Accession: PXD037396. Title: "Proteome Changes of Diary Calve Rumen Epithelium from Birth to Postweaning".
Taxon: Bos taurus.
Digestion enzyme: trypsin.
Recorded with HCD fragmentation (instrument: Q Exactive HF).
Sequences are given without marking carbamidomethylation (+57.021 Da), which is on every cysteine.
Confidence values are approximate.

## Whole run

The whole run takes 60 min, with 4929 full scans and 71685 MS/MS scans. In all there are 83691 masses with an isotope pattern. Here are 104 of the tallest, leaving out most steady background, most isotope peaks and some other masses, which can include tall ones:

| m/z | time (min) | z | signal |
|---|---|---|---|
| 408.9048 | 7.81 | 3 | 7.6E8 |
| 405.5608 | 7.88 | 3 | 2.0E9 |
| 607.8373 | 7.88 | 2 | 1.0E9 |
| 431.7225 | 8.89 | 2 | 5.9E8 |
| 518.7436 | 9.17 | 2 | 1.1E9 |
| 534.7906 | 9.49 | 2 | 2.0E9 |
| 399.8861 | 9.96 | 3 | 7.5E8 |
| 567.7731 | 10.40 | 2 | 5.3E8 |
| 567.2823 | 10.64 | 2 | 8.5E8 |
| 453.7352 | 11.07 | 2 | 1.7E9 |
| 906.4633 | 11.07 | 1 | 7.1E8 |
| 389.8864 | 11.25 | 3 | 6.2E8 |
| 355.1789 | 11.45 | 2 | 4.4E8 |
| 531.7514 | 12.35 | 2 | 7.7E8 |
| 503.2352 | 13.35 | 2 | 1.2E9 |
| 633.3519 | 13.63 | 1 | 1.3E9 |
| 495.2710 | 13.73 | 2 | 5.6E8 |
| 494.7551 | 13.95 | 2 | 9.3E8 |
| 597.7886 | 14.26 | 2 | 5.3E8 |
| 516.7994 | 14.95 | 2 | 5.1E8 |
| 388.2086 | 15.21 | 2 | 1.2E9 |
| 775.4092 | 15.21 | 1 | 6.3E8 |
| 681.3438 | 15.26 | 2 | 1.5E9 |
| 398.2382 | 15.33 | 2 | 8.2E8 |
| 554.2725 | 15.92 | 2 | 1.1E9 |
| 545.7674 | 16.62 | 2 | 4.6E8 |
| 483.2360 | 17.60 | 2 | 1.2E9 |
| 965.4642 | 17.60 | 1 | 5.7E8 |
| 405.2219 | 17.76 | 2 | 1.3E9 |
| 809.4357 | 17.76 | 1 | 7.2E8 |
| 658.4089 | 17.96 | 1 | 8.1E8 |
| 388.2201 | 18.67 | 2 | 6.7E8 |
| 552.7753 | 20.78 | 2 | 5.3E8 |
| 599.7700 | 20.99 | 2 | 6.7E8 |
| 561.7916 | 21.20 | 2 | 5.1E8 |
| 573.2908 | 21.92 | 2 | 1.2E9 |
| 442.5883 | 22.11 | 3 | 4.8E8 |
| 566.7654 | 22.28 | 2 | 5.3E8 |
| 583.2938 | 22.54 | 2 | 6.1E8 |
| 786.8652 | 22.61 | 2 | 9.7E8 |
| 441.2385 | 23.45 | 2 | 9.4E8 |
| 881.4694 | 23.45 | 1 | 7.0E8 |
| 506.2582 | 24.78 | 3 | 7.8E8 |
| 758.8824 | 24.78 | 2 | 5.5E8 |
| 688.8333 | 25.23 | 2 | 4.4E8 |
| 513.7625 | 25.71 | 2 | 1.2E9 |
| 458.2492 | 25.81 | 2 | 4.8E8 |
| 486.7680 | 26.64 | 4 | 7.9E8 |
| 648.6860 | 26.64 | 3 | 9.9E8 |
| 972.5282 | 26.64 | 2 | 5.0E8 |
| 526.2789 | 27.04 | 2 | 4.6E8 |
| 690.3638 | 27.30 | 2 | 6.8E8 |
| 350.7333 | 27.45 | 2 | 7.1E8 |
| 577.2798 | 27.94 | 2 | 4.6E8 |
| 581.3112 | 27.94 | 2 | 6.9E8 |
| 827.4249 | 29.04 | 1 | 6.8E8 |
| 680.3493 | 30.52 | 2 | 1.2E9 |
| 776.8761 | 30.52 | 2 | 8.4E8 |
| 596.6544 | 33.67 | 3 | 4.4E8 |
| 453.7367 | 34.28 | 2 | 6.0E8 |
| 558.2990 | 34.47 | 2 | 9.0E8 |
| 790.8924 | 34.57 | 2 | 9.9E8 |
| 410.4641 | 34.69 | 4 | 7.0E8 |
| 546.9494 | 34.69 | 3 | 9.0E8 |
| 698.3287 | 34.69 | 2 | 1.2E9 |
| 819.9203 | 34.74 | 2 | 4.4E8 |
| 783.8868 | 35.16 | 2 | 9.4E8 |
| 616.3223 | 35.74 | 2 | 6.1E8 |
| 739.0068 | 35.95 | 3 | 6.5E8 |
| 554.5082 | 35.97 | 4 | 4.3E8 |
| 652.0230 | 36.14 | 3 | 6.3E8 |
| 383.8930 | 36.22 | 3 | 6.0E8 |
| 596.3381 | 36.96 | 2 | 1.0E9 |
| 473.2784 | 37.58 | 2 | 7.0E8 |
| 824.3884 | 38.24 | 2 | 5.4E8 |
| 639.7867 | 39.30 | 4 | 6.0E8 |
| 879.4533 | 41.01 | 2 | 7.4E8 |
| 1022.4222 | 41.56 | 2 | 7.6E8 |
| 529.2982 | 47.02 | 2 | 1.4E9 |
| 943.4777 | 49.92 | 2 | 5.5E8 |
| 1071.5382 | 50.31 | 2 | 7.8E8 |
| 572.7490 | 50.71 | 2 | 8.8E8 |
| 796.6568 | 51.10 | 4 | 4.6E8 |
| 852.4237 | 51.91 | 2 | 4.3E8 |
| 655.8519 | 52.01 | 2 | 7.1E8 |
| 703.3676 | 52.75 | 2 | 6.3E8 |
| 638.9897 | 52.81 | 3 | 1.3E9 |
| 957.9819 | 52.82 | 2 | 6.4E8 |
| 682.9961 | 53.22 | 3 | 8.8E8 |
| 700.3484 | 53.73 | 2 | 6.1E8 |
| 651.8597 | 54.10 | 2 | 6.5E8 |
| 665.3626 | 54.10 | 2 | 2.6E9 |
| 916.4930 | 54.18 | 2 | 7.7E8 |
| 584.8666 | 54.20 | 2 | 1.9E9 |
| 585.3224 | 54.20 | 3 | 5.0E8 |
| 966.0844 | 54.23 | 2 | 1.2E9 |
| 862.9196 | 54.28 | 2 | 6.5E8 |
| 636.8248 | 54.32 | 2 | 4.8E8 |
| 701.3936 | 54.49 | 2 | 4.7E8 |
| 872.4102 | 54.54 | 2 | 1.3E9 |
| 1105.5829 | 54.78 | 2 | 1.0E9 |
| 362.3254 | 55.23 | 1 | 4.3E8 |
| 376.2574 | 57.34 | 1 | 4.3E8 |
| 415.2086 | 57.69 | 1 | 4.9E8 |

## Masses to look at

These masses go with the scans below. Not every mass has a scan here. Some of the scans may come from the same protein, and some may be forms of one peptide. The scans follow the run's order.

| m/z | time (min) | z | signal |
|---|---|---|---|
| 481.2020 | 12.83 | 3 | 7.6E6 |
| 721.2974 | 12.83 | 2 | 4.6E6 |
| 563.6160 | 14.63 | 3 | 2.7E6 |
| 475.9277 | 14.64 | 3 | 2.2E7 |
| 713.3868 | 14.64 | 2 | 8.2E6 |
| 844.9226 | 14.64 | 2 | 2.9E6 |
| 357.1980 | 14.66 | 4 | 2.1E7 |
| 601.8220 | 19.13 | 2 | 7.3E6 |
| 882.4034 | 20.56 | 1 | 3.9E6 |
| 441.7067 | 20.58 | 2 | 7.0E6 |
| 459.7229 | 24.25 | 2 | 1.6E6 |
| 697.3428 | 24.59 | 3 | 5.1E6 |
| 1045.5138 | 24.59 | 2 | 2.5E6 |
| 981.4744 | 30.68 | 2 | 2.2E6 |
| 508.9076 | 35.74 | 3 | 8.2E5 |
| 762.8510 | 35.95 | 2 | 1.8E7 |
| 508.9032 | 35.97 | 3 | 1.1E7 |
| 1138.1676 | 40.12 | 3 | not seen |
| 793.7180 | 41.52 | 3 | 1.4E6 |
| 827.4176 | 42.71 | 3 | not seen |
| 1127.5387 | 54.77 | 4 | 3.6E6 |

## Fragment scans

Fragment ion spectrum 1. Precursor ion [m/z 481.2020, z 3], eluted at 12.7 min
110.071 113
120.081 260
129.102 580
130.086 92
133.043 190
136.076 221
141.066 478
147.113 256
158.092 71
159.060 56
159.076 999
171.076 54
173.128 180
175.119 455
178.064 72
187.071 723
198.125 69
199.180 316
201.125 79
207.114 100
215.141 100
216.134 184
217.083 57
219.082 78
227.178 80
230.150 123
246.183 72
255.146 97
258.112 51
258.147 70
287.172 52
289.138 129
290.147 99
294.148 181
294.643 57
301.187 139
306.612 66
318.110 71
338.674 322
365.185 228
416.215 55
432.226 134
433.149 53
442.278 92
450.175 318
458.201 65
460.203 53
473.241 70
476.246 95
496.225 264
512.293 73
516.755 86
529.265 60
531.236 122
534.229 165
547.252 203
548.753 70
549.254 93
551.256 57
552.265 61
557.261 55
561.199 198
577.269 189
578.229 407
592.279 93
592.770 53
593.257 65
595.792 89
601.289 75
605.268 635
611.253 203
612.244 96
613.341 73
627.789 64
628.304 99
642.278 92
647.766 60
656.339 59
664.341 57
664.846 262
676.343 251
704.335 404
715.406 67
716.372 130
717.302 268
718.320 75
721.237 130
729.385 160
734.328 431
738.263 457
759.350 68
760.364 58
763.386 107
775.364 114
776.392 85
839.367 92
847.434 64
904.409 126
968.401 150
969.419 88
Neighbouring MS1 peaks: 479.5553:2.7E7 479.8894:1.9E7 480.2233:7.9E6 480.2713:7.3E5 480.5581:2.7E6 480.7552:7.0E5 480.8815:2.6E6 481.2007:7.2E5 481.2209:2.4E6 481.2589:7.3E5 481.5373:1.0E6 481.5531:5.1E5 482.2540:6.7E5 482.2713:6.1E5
Candidate peptides:
  FDRDAVCQCDR | 0.99
Protein: Uridylate-specific endoribonuclease (ENDOU, A6QLQ8)
Peak assignments: 120.081 is Imm-F, 133.043 is Imm-C(cam), 158.092 is y1-NH3, 175.119 is y1, 290.147 is y2, 433.149 is y3-NH3, 450.175 is y3, 458.201 is internal-DRDA, 534.229 is b4, 577.269 is a5, 578.229 is y4, 605.268 is b5, 647.766 is y10²⁺, 676.343 is a6, 704.335 is b6, 721.237 is y5-NH3, 738.263 is y5

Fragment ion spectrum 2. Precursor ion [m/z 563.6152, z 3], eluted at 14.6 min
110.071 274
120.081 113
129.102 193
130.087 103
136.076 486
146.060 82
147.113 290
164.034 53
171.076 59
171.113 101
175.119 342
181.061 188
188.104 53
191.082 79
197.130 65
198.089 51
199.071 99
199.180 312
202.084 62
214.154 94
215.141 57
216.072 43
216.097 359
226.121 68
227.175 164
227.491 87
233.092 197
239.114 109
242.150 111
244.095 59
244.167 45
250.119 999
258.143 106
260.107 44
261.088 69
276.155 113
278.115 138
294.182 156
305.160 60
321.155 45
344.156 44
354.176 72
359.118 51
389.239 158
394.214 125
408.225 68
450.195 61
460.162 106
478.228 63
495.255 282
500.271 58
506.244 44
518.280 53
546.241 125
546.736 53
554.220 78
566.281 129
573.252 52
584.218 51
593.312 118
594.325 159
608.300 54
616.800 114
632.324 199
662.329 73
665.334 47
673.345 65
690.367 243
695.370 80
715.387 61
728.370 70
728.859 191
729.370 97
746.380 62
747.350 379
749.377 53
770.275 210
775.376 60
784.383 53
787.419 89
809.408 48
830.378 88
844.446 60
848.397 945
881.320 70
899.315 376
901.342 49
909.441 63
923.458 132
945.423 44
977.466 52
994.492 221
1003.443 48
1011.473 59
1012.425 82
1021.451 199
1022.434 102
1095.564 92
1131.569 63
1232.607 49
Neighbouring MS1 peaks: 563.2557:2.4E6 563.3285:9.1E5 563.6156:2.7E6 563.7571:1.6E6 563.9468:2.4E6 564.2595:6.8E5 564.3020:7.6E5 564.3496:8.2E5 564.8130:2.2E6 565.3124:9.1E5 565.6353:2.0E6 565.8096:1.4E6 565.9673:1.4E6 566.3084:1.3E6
Candidate peptides:
  SQQITHANNTVSNFK | 0.99
Protein: Heat shock protein 105 kDa (HSPH1, Q0IIM3)
Peak assignments: 110.071 is Imm-H, 120.081 is Imm-F, 129.102 is y1-H2O, 130.087 is y1-NH3, 147.113 is y1, 188.104 is a2, 198.089 is b2-H2O, 199.071 is b2-NH3, 216.097 is b2, 294.182 is y2, 344.156 is b3, 408.225 is y3, 478.228 is y4-NH3, 495.255 is y4, 566.281 is y10²⁺, 594.325 is y5, 608.300 is y11-NH3²⁺, 616.800 is y11²⁺, 673.345 is y12²⁺, 695.370 is y6, 728.370 is y13-H2O²⁺, 728.859 is y13-NH3²⁺, 809.408 is y7, 923.458 is y8, 977.466 is y9-NH3, 994.492 is y9, 1131.569 is y10, 1232.607 is y11

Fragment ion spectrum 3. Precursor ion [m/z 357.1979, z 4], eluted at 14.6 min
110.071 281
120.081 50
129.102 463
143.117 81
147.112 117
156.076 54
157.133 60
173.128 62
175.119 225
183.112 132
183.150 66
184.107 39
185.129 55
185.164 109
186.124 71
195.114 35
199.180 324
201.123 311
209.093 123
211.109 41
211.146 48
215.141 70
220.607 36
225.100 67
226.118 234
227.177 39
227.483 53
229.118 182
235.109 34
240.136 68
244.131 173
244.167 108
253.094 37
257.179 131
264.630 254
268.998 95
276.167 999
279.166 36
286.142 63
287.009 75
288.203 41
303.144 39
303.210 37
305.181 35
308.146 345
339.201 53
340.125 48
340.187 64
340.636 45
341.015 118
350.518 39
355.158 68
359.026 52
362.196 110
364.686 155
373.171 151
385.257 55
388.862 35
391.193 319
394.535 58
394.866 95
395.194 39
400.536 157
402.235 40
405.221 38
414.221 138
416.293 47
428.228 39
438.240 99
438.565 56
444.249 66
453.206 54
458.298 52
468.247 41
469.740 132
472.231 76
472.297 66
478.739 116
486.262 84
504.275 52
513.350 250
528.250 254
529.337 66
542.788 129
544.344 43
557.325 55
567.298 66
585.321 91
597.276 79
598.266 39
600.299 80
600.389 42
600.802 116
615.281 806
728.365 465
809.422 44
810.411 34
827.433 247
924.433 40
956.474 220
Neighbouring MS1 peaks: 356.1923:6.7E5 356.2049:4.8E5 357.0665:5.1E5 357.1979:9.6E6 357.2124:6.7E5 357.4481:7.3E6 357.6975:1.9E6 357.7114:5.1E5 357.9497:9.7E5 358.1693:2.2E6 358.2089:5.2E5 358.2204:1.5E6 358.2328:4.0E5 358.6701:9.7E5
Candidate peptides:
  LIDKEVISHDTR | 0.99
Protein: NADH-cytochrome b5 reductase 3 (CYB5R3, P07514)
Peak assignments: 110.071 is Imm-H, 173.128 is internal-IS-CO, 175.119 is y1, 183.112 is internal-IS-H2O, 199.180 is a2, 201.123 is internal-IS, 227.177 is b2, 229.118 is internal-ID, 253.094 is internal-HD, 264.630 is y4²⁺, 276.167 is y2, 308.146 is y5²⁺, 340.125 is internal-SHD, 355.158 is internal-DKE-H2O, 362.196 is y9³⁺, 364.686 is y6²⁺, 373.171 is internal-DKE, 391.193 is y3, 400.536 is y10³⁺, 405.221 is y7-H2O²⁺, 414.221 is y7²⁺, 453.206 is internal-ISHD, 469.740 is y8-H2O²⁺, 478.739 is y8²⁺, 528.250 is y4, 542.788 is y9²⁺, 567.298 is b10-NH3²⁺, 597.276 is y5-H2O, 598.266 is y5-NH3, 600.299 is y10²⁺, 600.802 is y10²⁺+i, 615.281 is y5, 728.365 is y6, 809.422 is y7-H2O, 810.411 is y7-NH3, 827.433 is y7, 956.474 is y8

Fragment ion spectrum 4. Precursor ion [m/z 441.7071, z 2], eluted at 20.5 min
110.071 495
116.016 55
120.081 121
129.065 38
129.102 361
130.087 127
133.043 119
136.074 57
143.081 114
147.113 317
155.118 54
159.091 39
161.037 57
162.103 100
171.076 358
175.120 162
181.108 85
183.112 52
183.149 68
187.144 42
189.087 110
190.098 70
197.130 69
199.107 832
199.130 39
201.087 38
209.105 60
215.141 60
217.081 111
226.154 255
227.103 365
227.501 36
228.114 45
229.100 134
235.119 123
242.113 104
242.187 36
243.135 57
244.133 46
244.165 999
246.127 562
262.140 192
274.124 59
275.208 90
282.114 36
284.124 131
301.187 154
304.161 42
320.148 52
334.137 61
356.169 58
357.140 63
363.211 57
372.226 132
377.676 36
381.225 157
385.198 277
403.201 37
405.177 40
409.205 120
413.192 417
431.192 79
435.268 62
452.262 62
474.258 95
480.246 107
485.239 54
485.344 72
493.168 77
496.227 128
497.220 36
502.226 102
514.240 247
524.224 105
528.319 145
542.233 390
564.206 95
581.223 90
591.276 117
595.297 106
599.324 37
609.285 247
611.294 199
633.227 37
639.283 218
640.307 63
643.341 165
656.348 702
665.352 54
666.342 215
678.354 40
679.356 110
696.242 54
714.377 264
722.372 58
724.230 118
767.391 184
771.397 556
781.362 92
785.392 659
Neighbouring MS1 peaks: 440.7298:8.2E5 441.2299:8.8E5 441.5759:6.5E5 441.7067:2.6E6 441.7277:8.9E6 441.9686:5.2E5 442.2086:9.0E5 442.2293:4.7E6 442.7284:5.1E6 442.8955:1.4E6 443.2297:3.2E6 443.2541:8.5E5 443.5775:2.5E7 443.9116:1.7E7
Candidate peptides:
  CLEAFDK | 0.90
Protein: Uridylate-specific endoribonuclease (ENDOU, A6QLQ8)
Peak assignments: 120.081 is Imm-F, 129.102 is y1-H2O, 130.087 is y1-NH3, 133.043 is a1, 147.113 is y1, 244.133 is y2-H2O, 246.127 is a2, 262.140 is y2, 274.124 is b2, 409.205 is y3, 480.246 is y4, 591.276 is y5-H2O, 609.285 is y5, 722.372 is y6

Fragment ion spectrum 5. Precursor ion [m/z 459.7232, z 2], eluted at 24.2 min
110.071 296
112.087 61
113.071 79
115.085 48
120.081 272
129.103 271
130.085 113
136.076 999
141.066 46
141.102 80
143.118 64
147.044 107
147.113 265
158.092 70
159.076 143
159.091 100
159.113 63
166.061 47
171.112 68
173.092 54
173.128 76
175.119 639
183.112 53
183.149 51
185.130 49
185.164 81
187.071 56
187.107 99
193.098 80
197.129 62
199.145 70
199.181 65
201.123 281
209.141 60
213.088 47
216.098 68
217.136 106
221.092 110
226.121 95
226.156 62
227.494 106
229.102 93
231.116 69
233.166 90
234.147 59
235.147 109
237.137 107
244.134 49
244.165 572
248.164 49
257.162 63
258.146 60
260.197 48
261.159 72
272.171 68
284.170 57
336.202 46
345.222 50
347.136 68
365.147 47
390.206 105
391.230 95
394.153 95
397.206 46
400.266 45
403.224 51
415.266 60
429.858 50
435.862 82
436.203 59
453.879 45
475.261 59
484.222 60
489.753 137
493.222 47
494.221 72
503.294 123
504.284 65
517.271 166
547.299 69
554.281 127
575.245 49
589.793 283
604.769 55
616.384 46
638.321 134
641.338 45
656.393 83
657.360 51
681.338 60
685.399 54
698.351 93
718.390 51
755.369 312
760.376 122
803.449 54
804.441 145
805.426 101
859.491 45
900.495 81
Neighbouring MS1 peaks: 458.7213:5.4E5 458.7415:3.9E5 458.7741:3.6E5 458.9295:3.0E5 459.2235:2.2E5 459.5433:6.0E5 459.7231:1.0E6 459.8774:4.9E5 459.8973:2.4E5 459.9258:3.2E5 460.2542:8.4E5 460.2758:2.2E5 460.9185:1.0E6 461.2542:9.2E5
Candidate peptides:
  YGGSYFPK | 0.99
Protein: Glycine amidinotransferase, mitochondrial (GATM, Q2HJ74)
Peak assignments: 120.081 is Imm-F, 129.103 is y1-H2O, 130.085 is y1-NH3, 136.076 is Imm-Y, 147.113 is y1, 193.098 is a2, 221.092 is b2, 226.156 is y2-H2O, 244.165 is y2, 347.136 is b4-H2O, 365.147 is b4, 391.230 is y3, 641.338 is y5, 698.351 is y6, 755.369 is y7

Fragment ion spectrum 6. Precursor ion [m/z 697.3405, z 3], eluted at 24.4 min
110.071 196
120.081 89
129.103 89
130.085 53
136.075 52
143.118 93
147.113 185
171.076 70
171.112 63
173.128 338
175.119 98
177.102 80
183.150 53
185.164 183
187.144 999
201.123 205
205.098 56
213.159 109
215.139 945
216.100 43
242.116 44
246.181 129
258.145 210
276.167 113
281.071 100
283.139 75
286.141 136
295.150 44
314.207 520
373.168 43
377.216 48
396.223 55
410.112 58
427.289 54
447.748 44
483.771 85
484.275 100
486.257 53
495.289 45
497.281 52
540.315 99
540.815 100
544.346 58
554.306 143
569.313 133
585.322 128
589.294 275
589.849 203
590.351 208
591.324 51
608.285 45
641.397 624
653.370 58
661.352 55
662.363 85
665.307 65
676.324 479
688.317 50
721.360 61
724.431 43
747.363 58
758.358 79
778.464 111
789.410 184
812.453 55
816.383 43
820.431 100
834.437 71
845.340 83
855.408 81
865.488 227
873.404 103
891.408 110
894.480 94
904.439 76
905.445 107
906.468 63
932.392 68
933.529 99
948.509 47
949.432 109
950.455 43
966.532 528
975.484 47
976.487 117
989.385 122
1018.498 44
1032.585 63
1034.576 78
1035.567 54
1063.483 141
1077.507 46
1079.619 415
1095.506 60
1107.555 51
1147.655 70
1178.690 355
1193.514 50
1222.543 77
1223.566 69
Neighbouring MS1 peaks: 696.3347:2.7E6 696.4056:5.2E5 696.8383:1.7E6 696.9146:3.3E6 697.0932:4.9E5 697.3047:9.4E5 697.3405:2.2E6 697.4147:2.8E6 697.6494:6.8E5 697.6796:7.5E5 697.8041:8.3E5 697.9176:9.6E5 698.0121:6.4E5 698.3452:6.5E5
Candidate peptides:
  KEDIVLNSQNCISPSETR | 0.99
Protein: Uridylate-specific endoribonuclease (ENDOU, A6QLQ8)
Peak assignments: 175.119 is y1, 258.145 is b2, 276.167 is y2, 286.141 is y5-H2O²⁺, 295.150 is y5²⁺, 373.168 is b3, 486.257 is b4, 585.322 is b5, 589.294 is y5, 676.324 is y6, 789.410 is y7, 812.453 is b7, 949.432 is y8, 1063.483 is y9
Apparently also in the isolation window: TIVITSHPGQIVK, 2+, precursor 696.91. Ions: 147.113 is y1, 215.139 is b2, 246.181 is y2, 314.207 is b3, 427.289 is b4, 544.346 is y5, 641.397 is y6, 865.488 is y8, 966.532 is y9, 1079.619 is y10, 1178.690 is y11

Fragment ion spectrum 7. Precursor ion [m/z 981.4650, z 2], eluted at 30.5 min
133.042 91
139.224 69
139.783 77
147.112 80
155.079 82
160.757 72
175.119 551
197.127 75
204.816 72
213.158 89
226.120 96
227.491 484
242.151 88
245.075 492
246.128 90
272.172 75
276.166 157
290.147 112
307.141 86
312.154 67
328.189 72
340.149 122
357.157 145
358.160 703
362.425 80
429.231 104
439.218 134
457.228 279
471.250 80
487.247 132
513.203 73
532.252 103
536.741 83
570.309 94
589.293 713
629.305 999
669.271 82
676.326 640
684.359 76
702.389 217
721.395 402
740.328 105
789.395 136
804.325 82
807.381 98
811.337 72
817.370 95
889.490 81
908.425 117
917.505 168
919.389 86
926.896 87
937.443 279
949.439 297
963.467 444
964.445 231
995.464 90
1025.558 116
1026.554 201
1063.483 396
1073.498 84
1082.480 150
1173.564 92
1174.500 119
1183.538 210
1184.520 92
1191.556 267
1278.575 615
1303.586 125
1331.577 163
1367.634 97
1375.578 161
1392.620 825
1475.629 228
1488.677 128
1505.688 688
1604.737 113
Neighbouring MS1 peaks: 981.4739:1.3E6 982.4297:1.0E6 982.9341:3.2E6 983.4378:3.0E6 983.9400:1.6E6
Compared with scan 6, this peptide measures about 128.08 Da lighter. The peaks in common include that scan's y1, y2, y5, y6, y7, y8 and y9. Shifted by that mass: scan 6's b5 to 457.228 (b4 here), b7 to 684.359 (b6 here).
Candidate peptides:
  EDIVLNSQNCISPSETR | 0.99
Protein: Uridylate-specific endoribonuclease (ENDOU, A6QLQ8)
Peak assignments: 133.042 is Imm-C(cam), 175.119 is y1, 213.158 is internal-IV, 245.075 is b2, 276.166 is y2, 328.189 is internal-DIV, 340.149 is b3-H2O, 358.160 is b3, 429.231 is a4, 439.218 is b4-H2O, 457.228 is b4, 532.252 is y9²⁺, 570.309 is b5, 589.293 is y5, 676.326 is y6, 684.359 is b6, 789.395 is y7, 908.425 is y16-NH3²⁺, 949.439 is y8, 995.464 is b9-H2O, 1063.483 is y9, 1174.500 is y10-NH3, 1191.556 is y10, 1278.575 is y11, 1375.578 is y12-NH3, 1392.620 is y12, 1488.677 is y13-NH3, 1505.688 is y13

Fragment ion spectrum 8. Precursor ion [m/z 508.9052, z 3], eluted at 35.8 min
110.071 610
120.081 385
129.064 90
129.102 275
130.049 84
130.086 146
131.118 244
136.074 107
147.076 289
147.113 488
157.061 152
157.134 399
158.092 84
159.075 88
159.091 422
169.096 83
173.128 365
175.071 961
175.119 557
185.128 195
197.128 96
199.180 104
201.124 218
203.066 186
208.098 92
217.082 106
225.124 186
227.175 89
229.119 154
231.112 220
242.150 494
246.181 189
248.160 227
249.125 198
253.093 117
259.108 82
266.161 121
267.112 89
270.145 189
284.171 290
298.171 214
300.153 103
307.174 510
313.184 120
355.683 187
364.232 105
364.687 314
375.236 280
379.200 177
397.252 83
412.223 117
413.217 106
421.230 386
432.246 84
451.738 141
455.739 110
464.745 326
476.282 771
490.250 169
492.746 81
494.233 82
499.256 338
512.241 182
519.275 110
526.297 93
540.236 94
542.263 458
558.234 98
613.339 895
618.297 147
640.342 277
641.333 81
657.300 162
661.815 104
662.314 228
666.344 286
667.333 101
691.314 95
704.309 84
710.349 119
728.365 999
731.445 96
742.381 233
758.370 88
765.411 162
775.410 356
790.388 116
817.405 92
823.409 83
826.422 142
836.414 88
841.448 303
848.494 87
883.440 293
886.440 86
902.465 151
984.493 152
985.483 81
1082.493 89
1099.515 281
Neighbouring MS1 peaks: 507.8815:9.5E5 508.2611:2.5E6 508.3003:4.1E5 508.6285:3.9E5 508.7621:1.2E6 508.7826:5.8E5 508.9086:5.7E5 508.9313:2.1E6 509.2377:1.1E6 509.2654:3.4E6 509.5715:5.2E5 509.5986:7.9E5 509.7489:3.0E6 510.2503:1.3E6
Candidate peptides:
  DSSGFEHVFSGEVK | 0.99
Protein: Uridylate-specific endoribonuclease (ENDOU, A6QLQ8)
Peak assignments: 110.071 is Imm-H, 120.081 is Imm-F, 129.102 is y1-H2O, 130.086 is y1-NH3, 147.113 is y1, 175.071 is a2, 203.066 is b2, 246.181 is y2, 432.246 is y4, 451.738 is y8²⁺, 519.275 is y5, 618.297 is y11²⁺, 661.815 is y12²⁺, 666.344 is y6, 765.411 is y7, 902.465 is y8
Apparently also in the isolation window: LQALDTGWNELHK, 3+, precursor 508.93. Ions: 242.150 is b2, 284.171 is y2, 313.184 is b3, 397.252 is y3, 526.297 is y4, 640.342 is y5, 826.422 is y6, 883.440 is y7, 1099.515 is y9

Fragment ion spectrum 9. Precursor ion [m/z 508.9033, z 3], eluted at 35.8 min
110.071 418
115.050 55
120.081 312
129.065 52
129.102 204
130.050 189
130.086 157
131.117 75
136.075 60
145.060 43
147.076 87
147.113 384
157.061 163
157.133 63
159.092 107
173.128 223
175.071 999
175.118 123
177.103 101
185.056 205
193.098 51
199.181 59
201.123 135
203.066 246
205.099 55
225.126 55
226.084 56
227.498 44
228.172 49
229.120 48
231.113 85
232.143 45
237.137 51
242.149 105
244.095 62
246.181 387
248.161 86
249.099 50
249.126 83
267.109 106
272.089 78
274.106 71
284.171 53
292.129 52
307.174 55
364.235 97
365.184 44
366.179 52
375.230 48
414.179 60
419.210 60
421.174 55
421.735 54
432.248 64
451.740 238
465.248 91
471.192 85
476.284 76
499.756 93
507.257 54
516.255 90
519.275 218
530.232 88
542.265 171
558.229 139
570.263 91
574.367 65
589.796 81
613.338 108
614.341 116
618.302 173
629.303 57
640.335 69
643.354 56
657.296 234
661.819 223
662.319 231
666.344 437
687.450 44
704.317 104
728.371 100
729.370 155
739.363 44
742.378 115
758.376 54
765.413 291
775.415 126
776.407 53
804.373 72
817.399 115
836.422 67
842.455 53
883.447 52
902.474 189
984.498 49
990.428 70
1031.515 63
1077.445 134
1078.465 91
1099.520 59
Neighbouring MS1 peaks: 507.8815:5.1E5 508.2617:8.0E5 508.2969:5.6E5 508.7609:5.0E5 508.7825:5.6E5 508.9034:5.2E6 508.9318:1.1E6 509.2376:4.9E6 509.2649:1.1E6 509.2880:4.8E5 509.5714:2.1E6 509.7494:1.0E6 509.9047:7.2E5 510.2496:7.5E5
Same precursor as scan 8 and at about the same time. Shared peaks include scan 8's y4, y5, y6, y7, y8, y8²⁺, y11²⁺ and y12²⁺.
Candidate peptides:
  DSSGFEHVFSGEVK | 0.99
Protein: Uridylate-specific endoribonuclease (ENDOU, A6QLQ8)
Peak assignments: 110.071 is Imm-H, 120.081 is Imm-F, 129.102 is y1-H2O, 130.086 is y1-NH3, 145.060 is internal-SG, 147.113 is y1, 175.071 is a2, 177.103 is internal-GF-CO, 185.056 is b2-H2O, 201.123 is internal-EV-CO, 203.066 is b2, 205.099 is internal-GF, 228.172 is y2-H2O, 229.120 is internal-EV, 246.181 is y2, 249.099 is internal-EH-H2O, 267.109 is internal-EH, 272.089 is b3-H2O, 274.106 is internal-SGE, 292.129 is internal-SGF, 366.179 is internal-EHV, 414.179 is internal-FEH, 421.174 is b8-H2O²⁺, 432.248 is y4, 451.740 is y8²⁺, 507.257 is y9-H2O²⁺, 516.255 is y9²⁺, 519.275 is y5, 589.796 is y10²⁺, 618.302 is y11²⁺, 661.819 is y12²⁺, 662.319 is y12²⁺+i, 666.344 is y6, 765.413 is y7, 902.474 is y8, 1031.515 is y9

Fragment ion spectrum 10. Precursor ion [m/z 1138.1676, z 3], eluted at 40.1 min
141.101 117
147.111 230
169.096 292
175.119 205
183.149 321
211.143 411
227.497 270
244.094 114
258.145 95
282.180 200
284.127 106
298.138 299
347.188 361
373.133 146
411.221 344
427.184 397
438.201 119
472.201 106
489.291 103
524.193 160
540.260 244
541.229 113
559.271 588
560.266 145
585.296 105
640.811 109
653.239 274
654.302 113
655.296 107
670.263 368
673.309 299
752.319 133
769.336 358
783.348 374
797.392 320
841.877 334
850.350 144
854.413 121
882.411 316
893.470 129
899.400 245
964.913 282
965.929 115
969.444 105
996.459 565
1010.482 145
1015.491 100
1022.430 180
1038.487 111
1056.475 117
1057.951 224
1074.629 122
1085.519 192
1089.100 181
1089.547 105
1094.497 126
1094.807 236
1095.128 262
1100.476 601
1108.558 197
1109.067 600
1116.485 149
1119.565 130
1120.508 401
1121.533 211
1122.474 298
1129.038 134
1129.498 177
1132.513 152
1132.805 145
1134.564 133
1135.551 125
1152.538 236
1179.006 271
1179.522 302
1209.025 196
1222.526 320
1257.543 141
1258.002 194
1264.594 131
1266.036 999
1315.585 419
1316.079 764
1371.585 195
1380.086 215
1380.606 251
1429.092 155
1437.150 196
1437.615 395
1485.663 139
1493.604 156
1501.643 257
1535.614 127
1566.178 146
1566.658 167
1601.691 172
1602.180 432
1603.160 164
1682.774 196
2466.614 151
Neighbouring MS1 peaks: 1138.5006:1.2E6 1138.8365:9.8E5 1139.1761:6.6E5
Candidate peptides:
  IPAEENEVSSLEADMDCQNQRPPENPDAEK | 0.98
Protein: Heat shock protein 105 kDa (HSPH1, Q0IIM3)
Peak assignments: 141.101 is internal-PA-CO, 147.111 is y1, 169.096 is internal-PA, 183.149 is a2, 211.143 is b2, 244.094 is internal-EN, 258.145 is y2-H2O, 282.180 is b3, 298.138 is internal-PAE, 347.188 is y3, 373.133 is internal-EEN, 411.221 is b4, 472.201 is internal-ENEV, 540.260 is b5, 559.271 is y5, 640.811 is y11²⁺, 654.302 is b6, 655.296 is y6-H2O, 670.263 is internal-PAEENE, 673.309 is y6, 783.348 is b7, 841.877 is y14²⁺, 882.411 is b8, 899.400 is y8, 964.913 is y16²⁺, 969.444 is b9, 996.459 is y9, 1022.430 is y17²⁺, 1038.487 is b10-H2O, 1056.475 is b10, 1057.951 is y18²⁺, 1100.476 is y29³⁺, 1122.474 is y19²⁺, 1132.513 is precursor-NH3³⁺, 1134.564 is y10-H2O, 1135.551 is y10-NH3, 1152.538 is b11-NH3, 1179.006 is y20²⁺, 1209.025 is b21²⁺, 1222.526 is y21²⁺, 1257.543 is b22²⁺, 1266.036 is y22²⁺, 1315.585 is y23²⁺, 1316.079 is y23²⁺+i, 1371.585 is y24-NH3²⁺, 1380.086 is y24²⁺, 1501.643 is y26²⁺, 1566.178 is y27²⁺, 1601.691 is y28²⁺, 1602.180 is y28²⁺+i, 1682.774 is y14

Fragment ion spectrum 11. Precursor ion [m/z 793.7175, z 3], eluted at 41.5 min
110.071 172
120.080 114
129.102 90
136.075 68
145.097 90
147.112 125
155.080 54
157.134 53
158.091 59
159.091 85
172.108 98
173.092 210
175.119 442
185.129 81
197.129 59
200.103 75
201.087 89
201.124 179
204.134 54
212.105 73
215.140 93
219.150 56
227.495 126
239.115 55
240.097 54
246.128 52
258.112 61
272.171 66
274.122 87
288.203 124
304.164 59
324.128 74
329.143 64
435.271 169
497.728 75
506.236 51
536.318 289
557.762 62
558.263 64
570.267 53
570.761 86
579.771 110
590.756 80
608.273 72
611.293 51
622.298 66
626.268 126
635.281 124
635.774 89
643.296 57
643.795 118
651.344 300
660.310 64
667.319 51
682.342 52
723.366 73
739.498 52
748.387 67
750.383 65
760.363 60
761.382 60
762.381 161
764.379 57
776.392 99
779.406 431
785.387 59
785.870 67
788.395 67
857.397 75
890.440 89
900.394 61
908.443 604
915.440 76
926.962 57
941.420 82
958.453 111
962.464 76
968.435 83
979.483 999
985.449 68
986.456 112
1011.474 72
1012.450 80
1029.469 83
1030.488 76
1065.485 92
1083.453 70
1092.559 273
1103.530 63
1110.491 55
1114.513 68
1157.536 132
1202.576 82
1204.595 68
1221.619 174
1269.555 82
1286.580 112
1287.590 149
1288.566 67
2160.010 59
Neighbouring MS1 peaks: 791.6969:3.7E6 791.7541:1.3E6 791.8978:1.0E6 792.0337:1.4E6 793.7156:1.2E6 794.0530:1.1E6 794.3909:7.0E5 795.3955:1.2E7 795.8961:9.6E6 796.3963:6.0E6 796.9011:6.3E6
Candidate peptides:
  ATGRGEHFTAQ(+0.98)ELAEQDTFLR isolated at M+1 | 0.90
Protein: Uridylate-specific endoribonuclease (ENDOU, A6QLQ8)
Peak assignments: 110.071 is Imm-H, 120.080 is Imm-F, 145.097 is a2, 155.080 is b2-H2O, 157.134 is internal-LA-CO, 158.091 is y1-NH3, 173.092 is b2, 175.119 is y1, 185.129 is internal-LA, 201.087 is internal-AQ(+0.98), 212.105 is b3-H2O, 288.203 is y2, 324.128 is internal-GEH, 329.143 is internal-AEQ, 435.271 is y3, 506.236 is b10-NH3²⁺, 536.318 is y4, 570.267 is b11-H2O²⁺, 570.761 is b11-NH3²⁺, 635.281 is b12-NH3²⁺, 643.795 is b12²⁺, 651.344 is y5, 667.319 is y11-NH3²⁺, 761.382 is y6-H2O, 762.381 is y6-NH3, 779.406 is y6, 890.440 is y7-H2O, 908.443 is y7, 962.464 is y8-NH3, 979.483 is y8, 1011.474 is b10-NH3, 1092.559 is y9, 1103.530 is y19²⁺, 1157.536 is b11, 1204.595 is y10-NH3, 1221.619 is y10, 1269.555 is b12-NH3, 1286.580 is b12, 1287.590 is b12+i

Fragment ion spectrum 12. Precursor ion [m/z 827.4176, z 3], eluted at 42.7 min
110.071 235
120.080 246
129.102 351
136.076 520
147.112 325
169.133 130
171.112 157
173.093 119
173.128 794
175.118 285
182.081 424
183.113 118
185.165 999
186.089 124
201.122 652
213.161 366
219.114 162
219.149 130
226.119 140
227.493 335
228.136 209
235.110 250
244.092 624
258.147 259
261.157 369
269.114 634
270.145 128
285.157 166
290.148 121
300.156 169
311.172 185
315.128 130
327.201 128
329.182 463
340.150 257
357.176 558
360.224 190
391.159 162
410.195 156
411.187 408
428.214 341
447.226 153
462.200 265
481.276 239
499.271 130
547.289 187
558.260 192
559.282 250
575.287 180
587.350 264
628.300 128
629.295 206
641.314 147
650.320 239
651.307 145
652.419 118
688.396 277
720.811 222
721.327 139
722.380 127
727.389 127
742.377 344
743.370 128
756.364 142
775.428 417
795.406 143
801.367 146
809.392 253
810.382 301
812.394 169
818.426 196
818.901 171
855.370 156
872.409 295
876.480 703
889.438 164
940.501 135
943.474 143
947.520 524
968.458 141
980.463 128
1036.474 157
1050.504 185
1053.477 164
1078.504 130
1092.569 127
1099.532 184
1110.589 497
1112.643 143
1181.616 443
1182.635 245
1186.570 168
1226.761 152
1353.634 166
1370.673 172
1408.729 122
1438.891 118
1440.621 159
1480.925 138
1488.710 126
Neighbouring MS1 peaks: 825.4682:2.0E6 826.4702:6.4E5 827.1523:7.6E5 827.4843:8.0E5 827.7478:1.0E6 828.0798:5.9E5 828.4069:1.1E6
Candidate peptides:
  TVGAVALDCQGNLAYATSTGGIVNK | 0.99
Protein: Isoaspartyl peptidase/L-asparaginase (ASRGL1, Q32LE5)
Peak assignments: 129.102 is y1-H2O, 136.076 is Imm-Y, 147.112 is y1, 173.128 is a2, 183.113 is b2-H2O, 201.122 is b2, 228.136 is internal-VGA, 258.147 is b3, 261.157 is y2, 285.157 is internal-GNL, 300.156 is internal-ALD, 311.172 is b4-H2O, 327.201 is internal-IVN, 329.182 is b4, 360.224 is y3, 481.276 is b6-H2O, 547.289 is y11-NH3²⁺, 587.350 is y6, 688.396 is y7, 727.389 is b8, 775.428 is y8, 876.480 is y9, 947.520 is y10, 1092.569 is y11-H2O, 1110.589 is y11, 1181.616 is y12, 1186.570 is b12, 1353.634 is b14-NH3, 1370.673 is b14, 1408.729 is y14

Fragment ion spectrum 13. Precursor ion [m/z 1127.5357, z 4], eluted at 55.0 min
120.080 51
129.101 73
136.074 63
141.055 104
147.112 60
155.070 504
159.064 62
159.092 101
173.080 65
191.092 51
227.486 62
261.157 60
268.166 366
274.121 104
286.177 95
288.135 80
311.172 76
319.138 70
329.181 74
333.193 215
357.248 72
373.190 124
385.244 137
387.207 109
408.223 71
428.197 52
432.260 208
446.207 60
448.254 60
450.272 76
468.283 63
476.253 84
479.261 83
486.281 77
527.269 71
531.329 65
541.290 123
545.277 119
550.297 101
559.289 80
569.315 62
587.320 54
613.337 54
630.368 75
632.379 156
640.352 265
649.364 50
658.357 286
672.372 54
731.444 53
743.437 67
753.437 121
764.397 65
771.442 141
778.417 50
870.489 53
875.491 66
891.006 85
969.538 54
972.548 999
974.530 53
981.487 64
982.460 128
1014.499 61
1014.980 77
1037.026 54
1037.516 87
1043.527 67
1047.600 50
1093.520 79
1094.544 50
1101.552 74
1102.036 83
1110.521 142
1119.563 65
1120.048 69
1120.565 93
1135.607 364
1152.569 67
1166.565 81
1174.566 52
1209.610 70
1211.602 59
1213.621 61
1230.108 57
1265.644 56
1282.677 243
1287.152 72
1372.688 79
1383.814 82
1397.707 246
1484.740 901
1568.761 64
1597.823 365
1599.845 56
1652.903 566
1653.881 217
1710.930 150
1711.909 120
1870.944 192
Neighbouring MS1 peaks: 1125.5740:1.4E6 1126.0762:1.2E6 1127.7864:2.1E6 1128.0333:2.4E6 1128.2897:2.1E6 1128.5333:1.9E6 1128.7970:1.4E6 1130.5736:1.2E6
Candidate peptides:
  KLQIQCVVEDDKVGTDMLEEQITAFDEYVQSMDVAAFNK | 0.90
Protein: Elongation factor 1-beta (EEF1B, Q5E983)
Peak assignments: 120.080 is Imm-F, 129.101 is y1-H2O, 136.074 is Imm-Y, 147.112 is y1, 261.157 is y2, 408.223 is y3, 479.261 is y4, 541.290 is b9-NH3²⁺, 550.297 is y5, 649.364 is y6, 764.397 is y7, 778.417 is b13²⁺, 870.489 is b7, 969.538 is b8, 982.460 is y9, 1037.026 is b18²⁺, 1101.552 is b19²⁺, 1110.521 is y10, 1209.610 is y11, 1213.621 is b10, 1230.108 is b21²⁺, 1372.688 is b24²⁺
Apparently also in the isolation window: ATLVCLISDFYPGSVTVVWK, 2+, precursor 1128.09. Ions: 286.177 is b3, 333.193 is y2, 385.244 is b4, 432.260 is y3, 531.329 is y4, 545.277 is b5, 632.379 is y5, 658.357 is b6, 731.444 is y6, 771.442 is b7, 972.548 is y9, 1120.565 is b10, 1282.677 is y11, 1397.707 is y12, 1484.740 is y13, 1597.823 is y14, 1870.944 is y16

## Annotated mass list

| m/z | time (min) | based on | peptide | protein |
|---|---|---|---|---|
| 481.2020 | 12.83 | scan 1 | FDRDAVCQCDR | ENDOU |
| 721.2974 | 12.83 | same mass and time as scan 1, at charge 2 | FDRDAVCQCDR | ENDOU |
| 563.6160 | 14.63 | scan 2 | SQQITHANNTVSNFK | HSPH1 |
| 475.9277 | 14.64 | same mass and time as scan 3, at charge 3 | LIDKEVISHDTR | CYB5R3 |
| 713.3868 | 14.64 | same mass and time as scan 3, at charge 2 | LIDKEVISHDTR | CYB5R3 |
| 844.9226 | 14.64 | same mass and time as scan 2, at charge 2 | SQQITHANNTVSNFK | HSPH1 |
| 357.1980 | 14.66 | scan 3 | LIDKEVISHDTR | CYB5R3 |
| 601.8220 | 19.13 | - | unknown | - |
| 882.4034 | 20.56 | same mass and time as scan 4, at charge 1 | CLEAFDK | ENDOU |
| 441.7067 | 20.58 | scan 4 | CLEAFDK | ENDOU |
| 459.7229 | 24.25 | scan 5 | YGGSYFPK | GATM |
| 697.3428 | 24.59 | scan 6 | KEDIVLNSQNCISPSETR | ENDOU |
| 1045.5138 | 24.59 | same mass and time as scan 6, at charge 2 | KEDIVLNSQNCISPSETR | ENDOU |
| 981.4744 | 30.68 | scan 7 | EDIVLNSQNCISPSETR | ENDOU |
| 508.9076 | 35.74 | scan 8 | DSSGFEHVFSGEVK | ENDOU |
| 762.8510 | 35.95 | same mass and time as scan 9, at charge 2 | DSSGFEHVFSGEVK | ENDOU |
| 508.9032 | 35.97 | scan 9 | DSSGFEHVFSGEVK | ENDOU |
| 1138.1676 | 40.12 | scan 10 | IPAEENEVSSLEADMDCQNQRPPENPDAEK | HSPH1 |
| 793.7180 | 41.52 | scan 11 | ATGRGEHFTAQ(+0.98)ELAEQDTFLR isolated at M+1 | ENDOU |
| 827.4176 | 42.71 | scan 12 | TVGAVALDCQGNLAYATSTGGIVNK | ASRGL1 |
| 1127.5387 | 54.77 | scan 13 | KLQIQCVVEDDKVGTDMLEEQITAFDEYVQSMDVAAFNK | EEF1B |

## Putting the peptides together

- Scans 1, 4, 6, 7, 8, 9 and 11: 6 peptides of Uridylate-specific endoribonuclease (ENDOU, A6QLQ8). These scans cover residues 32-42, 96-102, 160-177, 214-234 and 281-294 of its 413 residues.
- Scans 2 and 10: 2 peptides of Heat shock protein 105 kDa (HSPH1, Q0IIM3). These scans cover residues 54-68 and 501-530 of its 859 residues.